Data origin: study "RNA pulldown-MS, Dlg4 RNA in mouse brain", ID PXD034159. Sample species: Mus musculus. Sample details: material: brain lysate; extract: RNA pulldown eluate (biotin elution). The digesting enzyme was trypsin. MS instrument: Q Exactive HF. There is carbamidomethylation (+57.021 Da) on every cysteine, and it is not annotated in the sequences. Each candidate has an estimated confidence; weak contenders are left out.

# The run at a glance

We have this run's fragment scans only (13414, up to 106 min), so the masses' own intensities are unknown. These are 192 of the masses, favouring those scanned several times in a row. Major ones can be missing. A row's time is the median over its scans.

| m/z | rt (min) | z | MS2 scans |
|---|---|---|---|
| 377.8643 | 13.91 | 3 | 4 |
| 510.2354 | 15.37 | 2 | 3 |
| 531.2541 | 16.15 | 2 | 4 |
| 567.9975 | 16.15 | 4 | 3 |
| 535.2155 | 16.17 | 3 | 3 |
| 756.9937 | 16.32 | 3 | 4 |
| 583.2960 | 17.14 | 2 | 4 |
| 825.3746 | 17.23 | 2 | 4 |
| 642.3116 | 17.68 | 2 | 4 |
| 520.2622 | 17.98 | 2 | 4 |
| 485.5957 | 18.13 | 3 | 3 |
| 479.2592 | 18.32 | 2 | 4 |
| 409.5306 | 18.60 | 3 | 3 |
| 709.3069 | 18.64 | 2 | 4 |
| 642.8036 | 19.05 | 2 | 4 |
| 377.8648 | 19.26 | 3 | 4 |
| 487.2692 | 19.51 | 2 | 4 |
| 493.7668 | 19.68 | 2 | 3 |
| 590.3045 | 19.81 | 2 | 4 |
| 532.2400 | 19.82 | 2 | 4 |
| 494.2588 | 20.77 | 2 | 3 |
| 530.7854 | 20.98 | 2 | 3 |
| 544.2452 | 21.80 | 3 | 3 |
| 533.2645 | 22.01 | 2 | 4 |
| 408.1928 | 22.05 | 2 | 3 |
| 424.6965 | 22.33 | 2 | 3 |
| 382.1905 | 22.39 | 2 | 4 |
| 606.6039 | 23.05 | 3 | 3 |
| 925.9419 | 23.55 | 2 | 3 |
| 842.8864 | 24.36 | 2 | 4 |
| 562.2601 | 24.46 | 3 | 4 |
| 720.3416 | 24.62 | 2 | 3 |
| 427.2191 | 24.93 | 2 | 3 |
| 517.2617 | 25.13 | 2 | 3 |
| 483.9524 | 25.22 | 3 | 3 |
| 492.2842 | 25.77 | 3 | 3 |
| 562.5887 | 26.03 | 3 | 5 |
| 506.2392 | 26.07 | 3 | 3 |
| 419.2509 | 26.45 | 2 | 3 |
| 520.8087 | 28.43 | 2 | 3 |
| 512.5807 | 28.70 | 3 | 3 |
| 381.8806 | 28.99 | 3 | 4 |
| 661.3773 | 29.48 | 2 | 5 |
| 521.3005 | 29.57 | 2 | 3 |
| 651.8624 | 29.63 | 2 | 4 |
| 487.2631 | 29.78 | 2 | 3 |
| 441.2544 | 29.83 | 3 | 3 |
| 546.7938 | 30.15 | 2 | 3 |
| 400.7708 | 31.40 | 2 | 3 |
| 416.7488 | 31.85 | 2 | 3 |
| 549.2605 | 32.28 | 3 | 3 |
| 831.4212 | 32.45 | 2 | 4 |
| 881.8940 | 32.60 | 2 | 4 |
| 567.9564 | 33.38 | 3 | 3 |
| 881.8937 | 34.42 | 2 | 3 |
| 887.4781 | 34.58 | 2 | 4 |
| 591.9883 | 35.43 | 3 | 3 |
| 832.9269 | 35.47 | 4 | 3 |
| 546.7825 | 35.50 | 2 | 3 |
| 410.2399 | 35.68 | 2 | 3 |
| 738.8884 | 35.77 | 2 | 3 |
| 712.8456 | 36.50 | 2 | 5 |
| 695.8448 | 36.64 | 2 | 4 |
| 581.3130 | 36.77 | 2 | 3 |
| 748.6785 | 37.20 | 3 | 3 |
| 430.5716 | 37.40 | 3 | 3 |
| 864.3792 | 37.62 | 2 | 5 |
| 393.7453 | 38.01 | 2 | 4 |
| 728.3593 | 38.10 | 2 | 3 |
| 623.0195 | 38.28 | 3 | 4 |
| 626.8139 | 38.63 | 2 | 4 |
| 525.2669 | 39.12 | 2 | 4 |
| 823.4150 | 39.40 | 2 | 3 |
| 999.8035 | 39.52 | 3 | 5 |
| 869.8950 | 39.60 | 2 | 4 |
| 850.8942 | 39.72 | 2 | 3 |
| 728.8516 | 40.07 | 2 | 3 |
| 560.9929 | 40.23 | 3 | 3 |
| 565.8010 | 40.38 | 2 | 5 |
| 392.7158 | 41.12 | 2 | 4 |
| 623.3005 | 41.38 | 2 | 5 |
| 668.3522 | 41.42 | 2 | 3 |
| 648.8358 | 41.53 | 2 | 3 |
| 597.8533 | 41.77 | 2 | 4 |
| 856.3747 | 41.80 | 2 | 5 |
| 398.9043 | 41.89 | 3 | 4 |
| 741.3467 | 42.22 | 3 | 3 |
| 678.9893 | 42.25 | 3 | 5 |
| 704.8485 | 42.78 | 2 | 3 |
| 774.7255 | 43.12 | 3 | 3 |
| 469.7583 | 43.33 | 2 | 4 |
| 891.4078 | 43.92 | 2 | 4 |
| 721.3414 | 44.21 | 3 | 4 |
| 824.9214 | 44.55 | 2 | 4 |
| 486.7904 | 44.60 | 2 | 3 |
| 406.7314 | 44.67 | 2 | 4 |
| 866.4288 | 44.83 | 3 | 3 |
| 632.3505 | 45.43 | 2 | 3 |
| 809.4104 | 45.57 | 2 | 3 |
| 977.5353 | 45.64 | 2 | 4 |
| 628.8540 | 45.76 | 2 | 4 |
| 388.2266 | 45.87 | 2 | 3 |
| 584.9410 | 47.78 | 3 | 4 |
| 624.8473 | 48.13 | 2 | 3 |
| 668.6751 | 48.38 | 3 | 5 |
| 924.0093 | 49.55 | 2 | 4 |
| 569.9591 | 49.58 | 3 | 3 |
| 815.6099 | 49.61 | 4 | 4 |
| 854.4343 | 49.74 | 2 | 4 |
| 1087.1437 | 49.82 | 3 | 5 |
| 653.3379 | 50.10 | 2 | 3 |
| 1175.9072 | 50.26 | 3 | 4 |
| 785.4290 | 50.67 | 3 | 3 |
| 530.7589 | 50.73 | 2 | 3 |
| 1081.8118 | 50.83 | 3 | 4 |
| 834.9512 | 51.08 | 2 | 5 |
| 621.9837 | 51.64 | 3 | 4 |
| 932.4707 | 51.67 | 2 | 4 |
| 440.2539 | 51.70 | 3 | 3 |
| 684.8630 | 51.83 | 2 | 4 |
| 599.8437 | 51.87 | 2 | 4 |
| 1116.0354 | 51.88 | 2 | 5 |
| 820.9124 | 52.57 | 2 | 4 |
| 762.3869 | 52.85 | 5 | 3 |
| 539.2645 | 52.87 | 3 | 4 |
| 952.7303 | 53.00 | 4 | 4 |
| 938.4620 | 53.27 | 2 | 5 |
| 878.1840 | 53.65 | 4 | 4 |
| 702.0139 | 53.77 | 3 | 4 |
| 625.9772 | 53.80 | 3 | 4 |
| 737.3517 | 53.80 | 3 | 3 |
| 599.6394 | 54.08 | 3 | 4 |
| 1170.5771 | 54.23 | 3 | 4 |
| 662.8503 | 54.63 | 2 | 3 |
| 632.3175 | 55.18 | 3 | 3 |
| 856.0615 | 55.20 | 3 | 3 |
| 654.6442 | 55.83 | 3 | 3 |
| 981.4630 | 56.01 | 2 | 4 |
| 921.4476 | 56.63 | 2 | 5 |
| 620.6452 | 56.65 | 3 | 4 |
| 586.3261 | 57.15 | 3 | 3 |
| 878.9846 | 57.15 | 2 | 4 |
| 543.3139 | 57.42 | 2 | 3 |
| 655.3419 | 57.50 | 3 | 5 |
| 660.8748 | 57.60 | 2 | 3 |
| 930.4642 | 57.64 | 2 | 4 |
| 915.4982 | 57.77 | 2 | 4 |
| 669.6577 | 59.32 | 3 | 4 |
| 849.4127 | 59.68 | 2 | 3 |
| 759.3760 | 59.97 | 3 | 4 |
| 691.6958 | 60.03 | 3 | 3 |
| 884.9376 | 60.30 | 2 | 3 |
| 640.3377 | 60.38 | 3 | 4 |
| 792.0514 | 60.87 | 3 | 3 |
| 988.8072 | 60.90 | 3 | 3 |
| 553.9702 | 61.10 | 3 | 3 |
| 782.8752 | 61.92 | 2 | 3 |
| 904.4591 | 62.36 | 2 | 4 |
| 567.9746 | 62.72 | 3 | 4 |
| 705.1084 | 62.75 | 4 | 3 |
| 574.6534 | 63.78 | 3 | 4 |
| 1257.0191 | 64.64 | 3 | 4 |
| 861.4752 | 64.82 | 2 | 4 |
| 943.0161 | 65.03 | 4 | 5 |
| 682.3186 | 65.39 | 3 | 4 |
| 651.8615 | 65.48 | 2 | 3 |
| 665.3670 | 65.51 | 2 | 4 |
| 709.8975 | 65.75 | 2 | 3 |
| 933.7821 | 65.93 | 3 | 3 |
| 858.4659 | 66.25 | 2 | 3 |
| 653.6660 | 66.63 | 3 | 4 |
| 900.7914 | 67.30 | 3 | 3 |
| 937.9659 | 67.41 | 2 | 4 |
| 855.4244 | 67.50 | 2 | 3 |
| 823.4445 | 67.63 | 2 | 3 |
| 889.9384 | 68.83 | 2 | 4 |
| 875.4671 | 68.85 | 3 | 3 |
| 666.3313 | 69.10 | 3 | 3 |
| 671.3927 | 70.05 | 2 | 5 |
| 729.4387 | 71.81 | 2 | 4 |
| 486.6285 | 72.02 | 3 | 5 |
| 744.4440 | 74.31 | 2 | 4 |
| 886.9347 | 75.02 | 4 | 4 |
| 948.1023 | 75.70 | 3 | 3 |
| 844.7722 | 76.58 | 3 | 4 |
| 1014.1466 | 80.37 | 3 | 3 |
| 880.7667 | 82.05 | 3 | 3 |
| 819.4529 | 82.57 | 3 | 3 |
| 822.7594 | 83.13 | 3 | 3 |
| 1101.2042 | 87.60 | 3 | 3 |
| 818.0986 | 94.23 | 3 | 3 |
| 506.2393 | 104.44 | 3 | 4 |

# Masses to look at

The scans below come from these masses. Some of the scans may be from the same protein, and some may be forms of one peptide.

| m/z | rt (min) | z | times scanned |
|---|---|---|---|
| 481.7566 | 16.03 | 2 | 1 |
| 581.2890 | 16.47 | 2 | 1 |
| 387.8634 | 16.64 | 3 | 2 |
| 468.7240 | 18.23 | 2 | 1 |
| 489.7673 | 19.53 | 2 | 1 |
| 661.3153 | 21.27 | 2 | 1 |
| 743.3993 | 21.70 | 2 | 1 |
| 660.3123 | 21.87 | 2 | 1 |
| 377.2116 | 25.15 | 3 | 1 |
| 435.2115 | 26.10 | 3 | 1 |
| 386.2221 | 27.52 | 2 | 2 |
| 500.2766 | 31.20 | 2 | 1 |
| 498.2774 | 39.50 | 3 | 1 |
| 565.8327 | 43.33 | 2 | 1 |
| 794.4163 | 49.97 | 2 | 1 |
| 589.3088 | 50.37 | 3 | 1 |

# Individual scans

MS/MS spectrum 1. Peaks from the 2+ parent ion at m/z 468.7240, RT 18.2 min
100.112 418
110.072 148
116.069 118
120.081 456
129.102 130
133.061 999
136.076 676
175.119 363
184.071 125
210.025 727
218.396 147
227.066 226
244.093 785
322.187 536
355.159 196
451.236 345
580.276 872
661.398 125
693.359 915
Possible sequences:
1) DQLEEFR: almost certain, 99%
What each peak is: 175.119 (y1); 322.187 (y2); 451.236 (y3); 580.276 (y4); 693.359 (y5); 244.093 (b2); 227.066 (b2-17); 120.081 (imm F)

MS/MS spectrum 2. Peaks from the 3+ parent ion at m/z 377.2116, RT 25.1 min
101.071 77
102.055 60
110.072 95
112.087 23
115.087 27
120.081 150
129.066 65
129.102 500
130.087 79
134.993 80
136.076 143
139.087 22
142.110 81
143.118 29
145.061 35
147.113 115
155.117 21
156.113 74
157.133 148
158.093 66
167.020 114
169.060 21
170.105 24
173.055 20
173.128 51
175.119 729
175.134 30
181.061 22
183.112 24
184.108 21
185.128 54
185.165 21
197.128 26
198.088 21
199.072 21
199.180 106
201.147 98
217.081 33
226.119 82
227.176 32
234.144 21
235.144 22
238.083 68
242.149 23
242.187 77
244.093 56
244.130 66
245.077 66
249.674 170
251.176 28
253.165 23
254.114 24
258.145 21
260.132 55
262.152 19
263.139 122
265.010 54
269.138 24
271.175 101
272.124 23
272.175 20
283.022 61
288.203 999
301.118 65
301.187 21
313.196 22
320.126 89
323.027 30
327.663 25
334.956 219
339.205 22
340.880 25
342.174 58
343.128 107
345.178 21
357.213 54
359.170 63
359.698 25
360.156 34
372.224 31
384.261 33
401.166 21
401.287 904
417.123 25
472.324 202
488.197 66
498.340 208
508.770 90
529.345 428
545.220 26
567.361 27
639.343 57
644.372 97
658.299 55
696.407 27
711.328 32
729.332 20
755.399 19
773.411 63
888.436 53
Possible sequences:
1) LKDEN(deam)GALIR: almost certain, 99%
What each peak is: 175.119 (y1); 288.203 (y2); 401.287 (y3); 201.147 (y3^2+); 472.324 (y4); 529.345 (y5); 644.372 (y6); 773.411 (y7); 888.436 (y8); 508.770 (y9^2+); 242.187 (b2); 357.213 (b3); 658.299 (b6); 729.332 (b7); 158.093 (y1-17); 271.175 (y2-17); 384.261 (y3-17); 755.399 (y7-18); 339.205 (b3-18); 170.105 (b3-18^2+); 711.328 (b7-18); 101.071 (internal GA-28); 129.066 (internal GA); 145.061 (internal N(deam)G-28); 157.133 (internal AL-28); 173.055 (internal N(deam)G); 185.128 (internal AL); 199.180 (internal LI-28); 217.081 (internal DE-28); 227.176 (internal LI); 242.149 (internal GAL); 244.093 (internal N(deam)GA); 244.130 (internal KD); 245.077 (internal DE); 417.123 (internal DEN(deam)G); 488.197 (internal KDEN(deam)); 102.055 (imm E); 112.087 (imm R-17)

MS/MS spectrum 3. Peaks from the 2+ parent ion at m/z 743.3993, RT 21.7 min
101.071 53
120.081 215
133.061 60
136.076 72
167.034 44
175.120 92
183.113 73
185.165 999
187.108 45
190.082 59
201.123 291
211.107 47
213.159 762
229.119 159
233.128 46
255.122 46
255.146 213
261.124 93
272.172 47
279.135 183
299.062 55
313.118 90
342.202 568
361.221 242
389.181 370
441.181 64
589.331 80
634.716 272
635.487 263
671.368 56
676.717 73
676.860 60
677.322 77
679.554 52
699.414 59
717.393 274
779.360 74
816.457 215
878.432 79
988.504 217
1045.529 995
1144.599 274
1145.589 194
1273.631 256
Possible sequences: no confident match

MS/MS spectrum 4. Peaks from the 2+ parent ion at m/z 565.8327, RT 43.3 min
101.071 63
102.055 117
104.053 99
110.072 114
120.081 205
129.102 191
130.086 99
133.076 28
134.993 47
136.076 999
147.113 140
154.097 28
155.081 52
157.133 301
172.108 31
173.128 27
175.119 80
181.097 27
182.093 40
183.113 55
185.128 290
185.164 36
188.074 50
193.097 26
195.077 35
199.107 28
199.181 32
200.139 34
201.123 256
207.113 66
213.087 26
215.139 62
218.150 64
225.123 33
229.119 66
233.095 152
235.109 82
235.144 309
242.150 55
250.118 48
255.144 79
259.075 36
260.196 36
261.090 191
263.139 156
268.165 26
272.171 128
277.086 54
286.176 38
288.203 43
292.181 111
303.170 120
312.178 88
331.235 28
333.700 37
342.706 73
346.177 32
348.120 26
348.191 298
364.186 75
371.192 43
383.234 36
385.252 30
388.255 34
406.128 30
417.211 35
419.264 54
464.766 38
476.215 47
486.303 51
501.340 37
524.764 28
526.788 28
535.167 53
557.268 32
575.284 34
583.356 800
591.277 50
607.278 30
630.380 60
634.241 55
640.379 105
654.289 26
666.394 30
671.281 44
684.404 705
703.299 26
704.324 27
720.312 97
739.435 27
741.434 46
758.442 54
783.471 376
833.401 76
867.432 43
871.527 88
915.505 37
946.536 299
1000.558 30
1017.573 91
Possible sequences:
1) LAYVTPTIPR: almost certain, 99%
What each peak is: 175.119 (y1); 272.171 (y2); 385.252 (y3); 486.303 (y4); 583.356 (y5); 292.181 (y5^2+); 684.404 (y6); 342.706 (y6^2+); 783.471 (y7); 946.536 (y8); 1017.573 (y9); 185.128 (b2); 348.191 (b3); 255.144 (y2-17); 666.394 (y6-18); 333.700 (y6-18^2+); 383.234 (y7-18^2+); 464.766 (y8-18^2+); 157.133 (a2); 173.128 (internal VT-28); 181.097 (internal TP-18); 183.113 (internal VT-18); 199.107 (internal TP); 201.123 (internal VT); 207.113 (internal AY-28); 215.139 (internal TI); 235.109 (internal AY); 235.144 (internal YV-28); 263.139 (internal YV); 346.177 (internal YVT-18); 364.186 (internal YVT); 136.076 (imm Y)
Apparently also in the isolation window: M(ox)EEEVLLLEDQNSK, charge 3, m/z 564.94; its peaks: 147.113 (y1); 277.086 (b2); 406.128 (b3); 535.167 (b4); 591.277 (y5); 634.241 (b5); 720.312 (y6); 833.401 (y7)

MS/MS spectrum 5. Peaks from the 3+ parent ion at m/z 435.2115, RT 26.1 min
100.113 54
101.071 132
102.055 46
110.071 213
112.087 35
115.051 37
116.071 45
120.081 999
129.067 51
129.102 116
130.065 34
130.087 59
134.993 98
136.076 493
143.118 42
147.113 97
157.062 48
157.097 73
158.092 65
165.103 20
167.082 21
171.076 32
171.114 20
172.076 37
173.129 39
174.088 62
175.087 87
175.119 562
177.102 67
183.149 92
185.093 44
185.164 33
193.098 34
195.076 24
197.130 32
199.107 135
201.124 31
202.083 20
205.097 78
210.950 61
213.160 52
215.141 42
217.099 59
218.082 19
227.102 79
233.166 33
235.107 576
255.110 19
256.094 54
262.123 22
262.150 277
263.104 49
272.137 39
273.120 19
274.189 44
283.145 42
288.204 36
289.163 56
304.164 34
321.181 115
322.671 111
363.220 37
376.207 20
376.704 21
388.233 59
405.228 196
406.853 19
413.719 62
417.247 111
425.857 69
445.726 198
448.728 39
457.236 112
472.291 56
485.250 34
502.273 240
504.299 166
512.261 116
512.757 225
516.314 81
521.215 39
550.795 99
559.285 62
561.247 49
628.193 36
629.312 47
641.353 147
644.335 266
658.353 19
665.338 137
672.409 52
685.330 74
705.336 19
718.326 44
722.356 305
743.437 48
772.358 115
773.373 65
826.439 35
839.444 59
Possible sequences:
1) DFQSGQHVMVR: almost certain, 99%
What each peak is: 175.119 (y1); 274.189 (y2); 405.228 (y3); 504.299 (y4); 641.353 (y5); 321.181 (y5^2+); 826.439 (y7); 413.719 (y7^2+); 457.236 (y8^2+); 263.104 (b2); 158.092 (y1-17); 376.704 (y6-17^2+); 448.728 (y8-17^2+); 512.261 (y9-18^2+); 512.757 (y9-17^2+); 235.107 (a2); 255.110 (internal QSG-18); 273.120 (internal QSG); 101.071 (imm Q); 110.071 (imm H); 112.087 (imm R-17); 120.081 (imm F)

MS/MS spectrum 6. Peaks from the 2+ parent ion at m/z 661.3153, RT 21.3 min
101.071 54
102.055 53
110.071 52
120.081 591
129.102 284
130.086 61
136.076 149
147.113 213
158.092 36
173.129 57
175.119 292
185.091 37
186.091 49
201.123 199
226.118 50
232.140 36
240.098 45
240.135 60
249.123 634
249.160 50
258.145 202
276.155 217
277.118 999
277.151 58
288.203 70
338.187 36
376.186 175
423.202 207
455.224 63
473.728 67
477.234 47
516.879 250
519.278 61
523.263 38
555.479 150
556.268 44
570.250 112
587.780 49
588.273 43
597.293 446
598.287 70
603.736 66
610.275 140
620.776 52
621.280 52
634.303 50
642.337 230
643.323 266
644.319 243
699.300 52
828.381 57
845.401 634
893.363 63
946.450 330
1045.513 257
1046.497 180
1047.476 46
Possible sequences:
1) FEVTPNDKDEK: almost certain, 99%
What each peak is: 147.113 (y1); 276.155 (y2); 519.278 (y4); 634.303 (y5); 845.401 (y7); 423.202 (y7^2+); 946.450 (y8); 473.728 (y8^2+); 1045.513 (y9); 523.263 (y9^2+); 587.780 (y10^2+); 277.118 (b2); 376.186 (b3); 477.234 (b4); 588.273 (b10^2+); 129.102 (y1-18); 130.086 (y1-17); 258.145 (y2-18); 828.381 (y7-17); 556.268 (b5-18); 249.123 (a2); 173.129 (internal VT-28); 201.123 (internal VT); 455.224 (internal PNDK); 570.250 (internal PNDKD); 102.055 (imm E); 120.081 (imm F)

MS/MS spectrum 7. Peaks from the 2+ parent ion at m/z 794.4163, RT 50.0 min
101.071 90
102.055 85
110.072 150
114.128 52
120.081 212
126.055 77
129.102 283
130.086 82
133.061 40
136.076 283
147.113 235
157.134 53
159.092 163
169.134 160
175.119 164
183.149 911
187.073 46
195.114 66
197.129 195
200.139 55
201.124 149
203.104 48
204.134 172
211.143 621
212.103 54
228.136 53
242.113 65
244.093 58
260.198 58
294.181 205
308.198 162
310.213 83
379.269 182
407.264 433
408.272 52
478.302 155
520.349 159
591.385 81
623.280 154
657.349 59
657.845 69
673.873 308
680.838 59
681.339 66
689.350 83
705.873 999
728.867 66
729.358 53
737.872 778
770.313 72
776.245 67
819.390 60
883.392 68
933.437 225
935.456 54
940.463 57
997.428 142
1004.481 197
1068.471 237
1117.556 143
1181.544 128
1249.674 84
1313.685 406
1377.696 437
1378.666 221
Possible sequences:
1) LPPVLANLM(ox)GSM(ox)GAGK: almost certain, 99%
What each peak is: 147.113 (y1); 204.134 (y2); 623.280 (y7); 770.313 (y8); 883.392 (y9); 997.428 (y10); 1068.471 (y11); 1181.544 (y12); 1377.696 (y14); 689.350 (y14^2+); 737.872 (y15^2+); 211.143 (b2); 308.198 (b3); 407.264 (b4); 520.349 (b5); 591.385 (b6); 1313.685 (b13); 129.102 (y1-18); 130.086 (y1-17); 1004.481 (y11-64); 657.349 (y14-64^2+); 680.838 (y14-17^2+); 705.873 (y15-64^2+); 728.867 (y15-18^2+); 729.358 (y15-17^2+); 183.149 (a2); 379.269 (a4); 169.134 (internal PV-28); 195.114 (internal PP); 197.129 (internal PV); 200.139 (internal NL-28); 228.136 (internal NL); 294.181 (internal PPV); 310.213 (internal PVL); 478.302 (internal PPVLA); 681.339 (y14-17^2+ isotope)

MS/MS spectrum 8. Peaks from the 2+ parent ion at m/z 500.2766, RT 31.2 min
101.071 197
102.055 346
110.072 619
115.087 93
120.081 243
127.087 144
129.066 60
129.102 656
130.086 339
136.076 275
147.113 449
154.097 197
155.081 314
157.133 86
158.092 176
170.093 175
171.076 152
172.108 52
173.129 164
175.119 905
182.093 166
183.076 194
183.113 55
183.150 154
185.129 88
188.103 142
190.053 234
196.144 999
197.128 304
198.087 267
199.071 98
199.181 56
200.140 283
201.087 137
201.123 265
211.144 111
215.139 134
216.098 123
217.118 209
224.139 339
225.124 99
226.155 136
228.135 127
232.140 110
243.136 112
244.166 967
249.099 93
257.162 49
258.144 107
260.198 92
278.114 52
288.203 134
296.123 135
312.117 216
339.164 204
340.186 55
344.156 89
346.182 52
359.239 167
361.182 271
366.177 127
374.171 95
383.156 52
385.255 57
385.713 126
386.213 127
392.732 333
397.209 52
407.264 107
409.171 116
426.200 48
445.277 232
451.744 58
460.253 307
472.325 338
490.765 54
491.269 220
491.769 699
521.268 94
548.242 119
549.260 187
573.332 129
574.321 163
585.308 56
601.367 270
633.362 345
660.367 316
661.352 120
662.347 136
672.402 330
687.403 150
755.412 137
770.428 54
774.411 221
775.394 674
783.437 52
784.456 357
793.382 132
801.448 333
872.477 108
Possible sequences:
1) QSPLEGLQK: almost certain, 99%
What each peak is: 147.113 (y1); 445.277 (y4); 574.321 (y5); 687.403 (y6); 784.456 (y7); 392.732 (y7^2+); 216.098 (b2); 129.102 (y1-18); 130.086 (y1-17); 257.162 (y2-18); 258.144 (y2-17); 198.087 (b2-18); 199.071 (b2-17); 296.123 (b3-17); 101.071 (a1); 188.103 (a2); 491.269 (prec-18^2+); 491.769 (prec-17^2+); 102.055 (imm E)
Apparently also in the isolation window: QAEAELALR, charge 2, m/z 500.77; its peaks: 175.119 (y1); 288.203 (y2); 359.239 (y3); 472.325 (y4); 601.367 (y5); 672.402 (y6); 801.448 (y7)

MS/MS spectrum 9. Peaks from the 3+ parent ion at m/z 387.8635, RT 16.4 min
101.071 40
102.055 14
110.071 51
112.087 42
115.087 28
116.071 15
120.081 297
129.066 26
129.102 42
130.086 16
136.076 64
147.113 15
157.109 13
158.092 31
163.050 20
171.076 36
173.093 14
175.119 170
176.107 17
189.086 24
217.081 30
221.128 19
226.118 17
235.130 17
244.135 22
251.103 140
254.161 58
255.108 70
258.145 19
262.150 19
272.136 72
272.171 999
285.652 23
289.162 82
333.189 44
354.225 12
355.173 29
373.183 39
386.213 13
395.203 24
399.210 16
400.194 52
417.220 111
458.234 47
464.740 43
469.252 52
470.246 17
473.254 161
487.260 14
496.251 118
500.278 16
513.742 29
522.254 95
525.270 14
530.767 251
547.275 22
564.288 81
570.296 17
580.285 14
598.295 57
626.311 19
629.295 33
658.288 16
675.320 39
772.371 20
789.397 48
Possible sequences:
1) TDRPQFQNR: almost certain, 99%
What each peak is: 175.119 (y1); 289.162 (y2); 417.220 (y3); 564.288 (y4); 789.397 (y6); 395.203 (y6^2+); 473.254 (y7^2+); 530.767 (y8^2+); 217.081 (b2); 373.183 (b3); 598.295 (b5); 157.109 (y1-18); 158.092 (y1-17); 272.136 (y2-17); 399.210 (y3-18); 400.194 (y3-17); 675.320 (y5-17); 772.371 (y6-17); 464.740 (y7-17^2+); 522.254 (y8-17^2+); 355.173 (b3-18); 580.285 (b5-18); 189.086 (a2); 570.296 (a5); 226.118 (internal PQ); 254.161 (internal RP); 101.071 (imm Q); 112.087 (imm R-17); 120.081 (imm F)

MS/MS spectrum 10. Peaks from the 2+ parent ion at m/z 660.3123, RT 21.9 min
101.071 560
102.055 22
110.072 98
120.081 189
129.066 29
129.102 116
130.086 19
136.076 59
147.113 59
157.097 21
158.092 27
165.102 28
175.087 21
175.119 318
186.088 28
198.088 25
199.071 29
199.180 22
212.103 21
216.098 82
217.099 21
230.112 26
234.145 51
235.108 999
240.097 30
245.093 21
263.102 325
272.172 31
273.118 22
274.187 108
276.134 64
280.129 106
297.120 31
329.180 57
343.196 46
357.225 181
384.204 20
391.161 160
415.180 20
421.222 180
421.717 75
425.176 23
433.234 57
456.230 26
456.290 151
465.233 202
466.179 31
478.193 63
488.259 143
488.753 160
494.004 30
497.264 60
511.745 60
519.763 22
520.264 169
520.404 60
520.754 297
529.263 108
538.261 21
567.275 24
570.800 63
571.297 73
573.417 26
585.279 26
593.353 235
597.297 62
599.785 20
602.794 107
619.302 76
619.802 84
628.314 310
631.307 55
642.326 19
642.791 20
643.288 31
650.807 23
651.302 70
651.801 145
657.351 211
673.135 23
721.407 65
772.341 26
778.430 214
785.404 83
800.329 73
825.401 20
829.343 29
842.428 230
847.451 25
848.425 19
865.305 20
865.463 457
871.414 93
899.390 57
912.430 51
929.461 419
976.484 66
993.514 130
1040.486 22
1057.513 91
Relative to scan 5, this peptide measures about 16.00 Da heavier. Recurring here: that scan's b2, y1 and y2. Moved by the same mass, divided by the ion's charge: that scan's y3 to 421.222, y5 to 657.351, y5^2+ to 329.180, y7 to 842.428, y7^2+ to 421.717.
Possible sequences:
1) DFQSGQHVM(ox)VR: almost certain, 99%
What each peak is: 175.119 (y1); 274.187 (y2); 421.222 (y3); 657.351 (y5); 329.180 (y5^2+); 785.404 (y6); 842.428 (y7); 421.717 (y7^2+); 929.461 (y8); 465.233 (y8^2+); 1057.513 (y9); 529.263 (y9^2+); 602.794 (y10^2+); 263.102 (b2); 391.161 (b3); 478.193 (b4); 800.329 (b7); 899.390 (b8); 158.092 (y1-17); 357.225 (y3-64); 456.290 (y4-64); 593.353 (y5-64); 721.407 (y6-64); 778.430 (y7-64); 825.401 (y7-17); 865.463 (y8-64); 912.430 (y8-17); 433.234 (y8-64^2+); 456.230 (y8-18^2+); 993.514 (y9-64); 1040.486 (y9-17); 497.264 (y9-64^2+); 520.754 (y9-17^2+); 570.800 (y10-64^2+); 245.093 (b2-18); 235.108 (a2); 772.341 (a7); 628.314 (prec-64^2+); 651.302 (prec-18^2+); 651.801 (prec-17^2+); 186.088 (internal GQ); 198.088 (internal QS-18); 216.098 (internal QS); 273.118 (internal QSG); 276.134 (internal FQ); 101.071 (imm Q); 110.072 (imm H); 120.081 (imm F); 571.297 (y10-64^2+ isotope)

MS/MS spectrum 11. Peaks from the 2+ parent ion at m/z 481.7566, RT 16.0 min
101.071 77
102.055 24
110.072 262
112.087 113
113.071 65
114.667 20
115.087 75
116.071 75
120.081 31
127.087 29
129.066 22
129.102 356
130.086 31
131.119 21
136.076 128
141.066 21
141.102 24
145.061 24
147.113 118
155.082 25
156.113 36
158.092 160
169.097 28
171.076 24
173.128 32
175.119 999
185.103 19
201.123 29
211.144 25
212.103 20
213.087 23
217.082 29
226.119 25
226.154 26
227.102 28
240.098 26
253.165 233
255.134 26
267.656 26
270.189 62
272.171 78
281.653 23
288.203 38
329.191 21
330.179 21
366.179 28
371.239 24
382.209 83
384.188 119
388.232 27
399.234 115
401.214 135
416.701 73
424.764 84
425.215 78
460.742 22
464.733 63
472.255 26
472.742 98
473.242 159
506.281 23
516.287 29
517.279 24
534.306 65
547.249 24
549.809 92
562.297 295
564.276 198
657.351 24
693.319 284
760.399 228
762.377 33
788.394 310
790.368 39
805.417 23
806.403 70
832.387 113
Possible sequences:
1) IREYPER: almost certain, 99%
What each peak is: 175.119 (y1); 401.214 (y3); 564.276 (y4); 693.319 (y5); 425.215 (y6^2+); 270.189 (b2); 399.234 (b3); 562.297 (b4); 281.653 (b4^2+); 330.179 (b5^2+); 788.394 (b6); 158.092 (y1-17); 384.188 (y3-17); 547.249 (y4-17); 832.387 (y6-17); 416.701 (y6-17^2+); 253.165 (b2-17); 382.209 (b3-17); 371.239 (a3); 534.306 (a4); 760.399 (a6); 473.242 (prec-17^2+); 227.102 (internal PE); 102.055 (imm E); 112.087 (imm R-17); 136.076 (imm Y)

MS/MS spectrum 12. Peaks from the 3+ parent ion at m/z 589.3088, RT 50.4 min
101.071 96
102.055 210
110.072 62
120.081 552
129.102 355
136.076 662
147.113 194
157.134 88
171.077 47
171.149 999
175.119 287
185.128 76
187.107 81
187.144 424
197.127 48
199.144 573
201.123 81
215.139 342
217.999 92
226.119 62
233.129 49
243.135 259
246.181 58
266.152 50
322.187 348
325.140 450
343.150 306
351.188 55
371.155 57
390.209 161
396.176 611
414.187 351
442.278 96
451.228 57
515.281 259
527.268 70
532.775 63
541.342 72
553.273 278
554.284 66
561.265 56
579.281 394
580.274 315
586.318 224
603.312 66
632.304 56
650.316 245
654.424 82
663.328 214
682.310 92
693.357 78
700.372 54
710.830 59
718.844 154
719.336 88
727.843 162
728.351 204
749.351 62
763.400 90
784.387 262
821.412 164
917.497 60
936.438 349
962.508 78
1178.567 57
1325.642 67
Against scan 1, the neutral mass is about 829.47 Da heavier. Recurring here: that scan's y1, y2, y3, y4 and y5.
Possible sequences:
1) VVIEFNKDQLEEFR: almost certain, 99%
What each peak is: 175.119 (y1); 322.187 (y2); 451.228 (y3); 226.119 (y3^2+); 580.274 (y4); 693.357 (y5); 821.412 (y6); 936.438 (y7); 532.775 (y8^2+); 1178.567 (y9); 1325.642 (y10); 663.328 (y10^2+); 727.843 (y11^2+); 784.387 (y12^2+); 199.144 (b2); 718.844 (y11-18^2+); 719.336 (y11-17^2+); 171.149 (a2); 101.071 (imm Q); 102.055 (imm E); 120.081 (imm F); 728.351 (y11^2+ isotope)

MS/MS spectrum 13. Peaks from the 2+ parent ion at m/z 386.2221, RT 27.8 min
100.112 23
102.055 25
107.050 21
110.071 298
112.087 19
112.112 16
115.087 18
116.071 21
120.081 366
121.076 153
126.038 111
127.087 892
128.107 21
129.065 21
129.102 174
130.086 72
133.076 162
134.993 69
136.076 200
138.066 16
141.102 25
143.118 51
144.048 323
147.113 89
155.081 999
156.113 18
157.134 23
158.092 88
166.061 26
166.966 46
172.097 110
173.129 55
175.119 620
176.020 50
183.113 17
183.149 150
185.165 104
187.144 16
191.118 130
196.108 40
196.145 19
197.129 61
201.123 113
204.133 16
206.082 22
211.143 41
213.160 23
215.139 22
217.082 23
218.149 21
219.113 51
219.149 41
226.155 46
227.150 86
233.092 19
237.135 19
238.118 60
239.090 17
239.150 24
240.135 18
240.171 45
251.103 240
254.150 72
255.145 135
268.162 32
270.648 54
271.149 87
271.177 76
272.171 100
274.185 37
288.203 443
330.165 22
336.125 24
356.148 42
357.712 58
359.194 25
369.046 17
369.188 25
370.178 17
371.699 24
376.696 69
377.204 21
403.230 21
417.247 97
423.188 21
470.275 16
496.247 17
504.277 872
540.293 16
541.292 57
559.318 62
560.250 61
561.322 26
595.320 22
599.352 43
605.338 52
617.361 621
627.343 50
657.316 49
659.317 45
Possible sequences:
1) GPISELR: highly likely, 90%
What each peak is: 175.119 (y1); 288.203 (y2); 417.247 (y3); 504.277 (y4); 617.361 (y5); 357.712 (y6^2+); 155.081 (b2); 268.162 (b3); 158.092 (y1-17); 271.177 (y2-17); 599.352 (y5-18); 127.087 (a2); 240.171 (a3); 173.129 (internal IS-28); 183.113 (internal IS-18); 183.149 (internal PI-28); 201.123 (internal IS); 211.143 (internal PI); 217.082 (internal SE); 330.165 (internal ISE); 102.055 (imm E); 112.087 (imm R-17)

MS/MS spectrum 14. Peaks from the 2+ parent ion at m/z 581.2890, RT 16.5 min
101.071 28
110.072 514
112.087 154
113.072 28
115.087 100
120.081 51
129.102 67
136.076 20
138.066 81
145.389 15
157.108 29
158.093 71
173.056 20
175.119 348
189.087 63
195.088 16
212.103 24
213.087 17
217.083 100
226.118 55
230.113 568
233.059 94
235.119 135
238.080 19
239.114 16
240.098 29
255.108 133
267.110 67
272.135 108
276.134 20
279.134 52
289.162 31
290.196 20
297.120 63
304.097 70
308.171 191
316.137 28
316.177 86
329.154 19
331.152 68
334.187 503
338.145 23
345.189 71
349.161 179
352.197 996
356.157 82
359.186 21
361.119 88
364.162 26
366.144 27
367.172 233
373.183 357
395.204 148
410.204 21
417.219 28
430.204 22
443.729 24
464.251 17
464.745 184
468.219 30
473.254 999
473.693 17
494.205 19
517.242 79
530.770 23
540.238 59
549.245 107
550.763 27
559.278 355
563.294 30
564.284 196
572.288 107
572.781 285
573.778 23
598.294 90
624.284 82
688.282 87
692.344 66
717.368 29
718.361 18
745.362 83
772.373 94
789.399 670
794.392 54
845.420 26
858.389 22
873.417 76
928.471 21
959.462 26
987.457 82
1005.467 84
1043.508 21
Same neutral mass as scan 9, in a different charge state and at about the same time. The peaks in common include that scan's y1, y2, y3, y4, y6, y6^2+, y7^2+ and y8^2+.
Possible sequences:
1) TDRPQFQNR: almost certain, 99%
What each peak is: 175.119 (y1); 289.162 (y2); 417.219 (y3); 564.284 (y4); 692.344 (y5); 789.399 (y6); 395.204 (y6^2+); 473.254 (y7^2+); 530.770 (y8^2+); 217.083 (b2); 373.183 (b3); 598.294 (b5); 745.362 (b6); 873.417 (b7); 987.457 (b8); 157.108 (y1-18); 158.093 (y1-17); 272.135 (y2-17); 772.373 (y6-17); 928.471 (y7-17); 464.745 (y7-17^2+); 1043.508 (y8-17); 356.157 (b3-17); 189.087 (a2); 345.189 (a3); 717.368 (a6); 572.288 (prec-18^2+); 572.781 (prec-17^2+); 226.118 (internal PQ); 276.134 (internal QF); 101.071 (imm Q); 112.087 (imm R-17); 120.081 (imm F)

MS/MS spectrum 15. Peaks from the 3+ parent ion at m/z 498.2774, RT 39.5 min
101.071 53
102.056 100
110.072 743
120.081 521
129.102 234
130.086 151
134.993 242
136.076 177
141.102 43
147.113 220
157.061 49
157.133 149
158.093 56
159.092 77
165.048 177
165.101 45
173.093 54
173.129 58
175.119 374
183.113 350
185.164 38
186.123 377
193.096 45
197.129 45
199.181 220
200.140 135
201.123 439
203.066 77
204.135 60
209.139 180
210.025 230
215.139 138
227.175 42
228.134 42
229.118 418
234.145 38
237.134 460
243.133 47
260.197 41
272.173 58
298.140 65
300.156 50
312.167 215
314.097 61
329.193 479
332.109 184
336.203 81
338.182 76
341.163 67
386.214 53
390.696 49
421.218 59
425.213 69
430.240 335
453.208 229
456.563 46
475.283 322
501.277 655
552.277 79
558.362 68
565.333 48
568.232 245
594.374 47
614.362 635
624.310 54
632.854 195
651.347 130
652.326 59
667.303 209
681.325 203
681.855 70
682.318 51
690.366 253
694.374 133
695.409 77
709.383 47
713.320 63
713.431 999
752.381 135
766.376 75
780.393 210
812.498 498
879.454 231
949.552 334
Possible sequences:
1) LDDTVHVVIATPGR: almost certain, 99%
What each peak is: 175.119 (y1); 329.193 (y3); 165.101 (y3^2+); 430.240 (y4); 501.277 (y5); 614.362 (y6); 713.431 (y7); 812.498 (y8); 949.552 (y9); 475.283 (y9^2+); 632.854 (y12^2+); 690.366 (y13^2+); 229.118 (b2); 681.325 (b6); 341.163 (b6^2+); 780.393 (b7); 390.696 (b7^2+); 879.454 (b8); 158.093 (y1-17); 312.167 (y3-17); 681.855 (y13-17^2+); 201.123 (a2); 173.093 (internal AT); 209.139 (internal VH-28); 237.134 (internal VH); 314.097 (internal DDT-18); 332.109 (internal DDT); 336.203 (internal VHV); 338.182 (internal TVH); 453.208 (internal DTVH); 110.072 (imm H)

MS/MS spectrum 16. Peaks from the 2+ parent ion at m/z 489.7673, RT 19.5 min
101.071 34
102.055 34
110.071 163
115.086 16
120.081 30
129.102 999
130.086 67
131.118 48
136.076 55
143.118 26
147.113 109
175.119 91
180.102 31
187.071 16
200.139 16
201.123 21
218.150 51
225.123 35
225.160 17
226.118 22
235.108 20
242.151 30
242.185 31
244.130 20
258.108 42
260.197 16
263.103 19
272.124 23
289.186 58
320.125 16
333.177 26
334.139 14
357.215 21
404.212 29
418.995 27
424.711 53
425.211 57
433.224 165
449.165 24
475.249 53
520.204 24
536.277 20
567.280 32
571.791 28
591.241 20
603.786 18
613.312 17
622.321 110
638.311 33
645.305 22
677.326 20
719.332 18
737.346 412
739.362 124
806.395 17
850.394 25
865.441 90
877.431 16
Possible sequences:
1) IKDFGEAAK: almost certain, 99%
What each peak is: 147.113 (y1); 218.150 (y2); 289.186 (y3); 475.249 (y5); 622.321 (y6); 737.346 (y7); 865.441 (y8); 433.224 (y8^2+); 242.185 (b2); 357.215 (b3); 129.102 (y1-18); 130.086 (y1-17); 200.139 (y2-18); 201.123 (y2-17); 719.332 (y7-18); 424.711 (y8-17^2+); 225.160 (b2-17); 244.130 (b4-17^2+); 258.108 (internal GEA); 272.124 (internal EAA); 320.125 (internal DFG); 334.139 (internal FGE); 449.165 (internal DFGE); 102.055 (imm E); 120.081 (imm F); 425.211 (y8-17^2+ isotope)

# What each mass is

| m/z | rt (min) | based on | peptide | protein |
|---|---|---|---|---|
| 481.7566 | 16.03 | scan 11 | IREYPER | Ylpm1 |
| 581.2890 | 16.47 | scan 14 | TDRPQFQNR | Hnrnpul1 |
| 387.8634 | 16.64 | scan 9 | TDRPQFQNR | Hnrnpul1 |
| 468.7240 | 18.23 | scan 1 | DQLEEFR | Myl6b |
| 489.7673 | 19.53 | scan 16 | IKDFGEAAK | Ppp1r10 |
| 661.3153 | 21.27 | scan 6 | FEVTPNDKDEK | Dgkb |
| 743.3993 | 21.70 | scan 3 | not assigned | - |
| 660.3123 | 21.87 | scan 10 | DFQSGQHVM(ox)VR | Nsf |
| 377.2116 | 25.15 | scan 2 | LKDEN(deam)GALIR | Ppp1r12a (or a close relative) |
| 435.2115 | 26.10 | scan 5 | DFQSGQHVMVR | Nsf |
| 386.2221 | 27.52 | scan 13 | GPISELR | Aven (or a close relative) |
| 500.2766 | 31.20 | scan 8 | QSPLEGLQK | Aven |
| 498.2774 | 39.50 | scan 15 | LDDTVHVVIATPGR | Ddx6 |
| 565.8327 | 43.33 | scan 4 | LAYVTPTIPR | Ppp1r12a |
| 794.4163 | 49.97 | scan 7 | LPPVLANLM(ox)GSM(ox)GAGK | Ppp1r10 |
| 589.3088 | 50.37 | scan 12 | VVIEFNKDQLEEFR | Myl6b |

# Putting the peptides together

- Scans 1 and 12: 2 peptides of Myosin light chain 6B (Myl6b, Q8CI43). These scans cover residues 56-69 of its 207 residues.
- Scans 2 and 4: 2 peptides of Protein phosphatase 1 regulatory subunit 12A (Ppp1r12a, Q9DBR7). These scans cover residues 494-503 and 1013-1022 of its 1029 residues. 1 of the peptides could also come from a close relative.
- Scans 7 and 16: 2 peptides of Serine/threonine-protein phosphatase 1 regulatory subunit 10 (Ppp1r10, Q80W00). These scans cover residues 426-434 and 554-569 of its 888 residues.
- Scans 8 and 13: 2 peptides of Cell death regulator Aven (Aven, Q9D9K3). These scans cover residues 219-225 and 242-250 of its 342 residues. 1 of the peptides could also come from a close relative.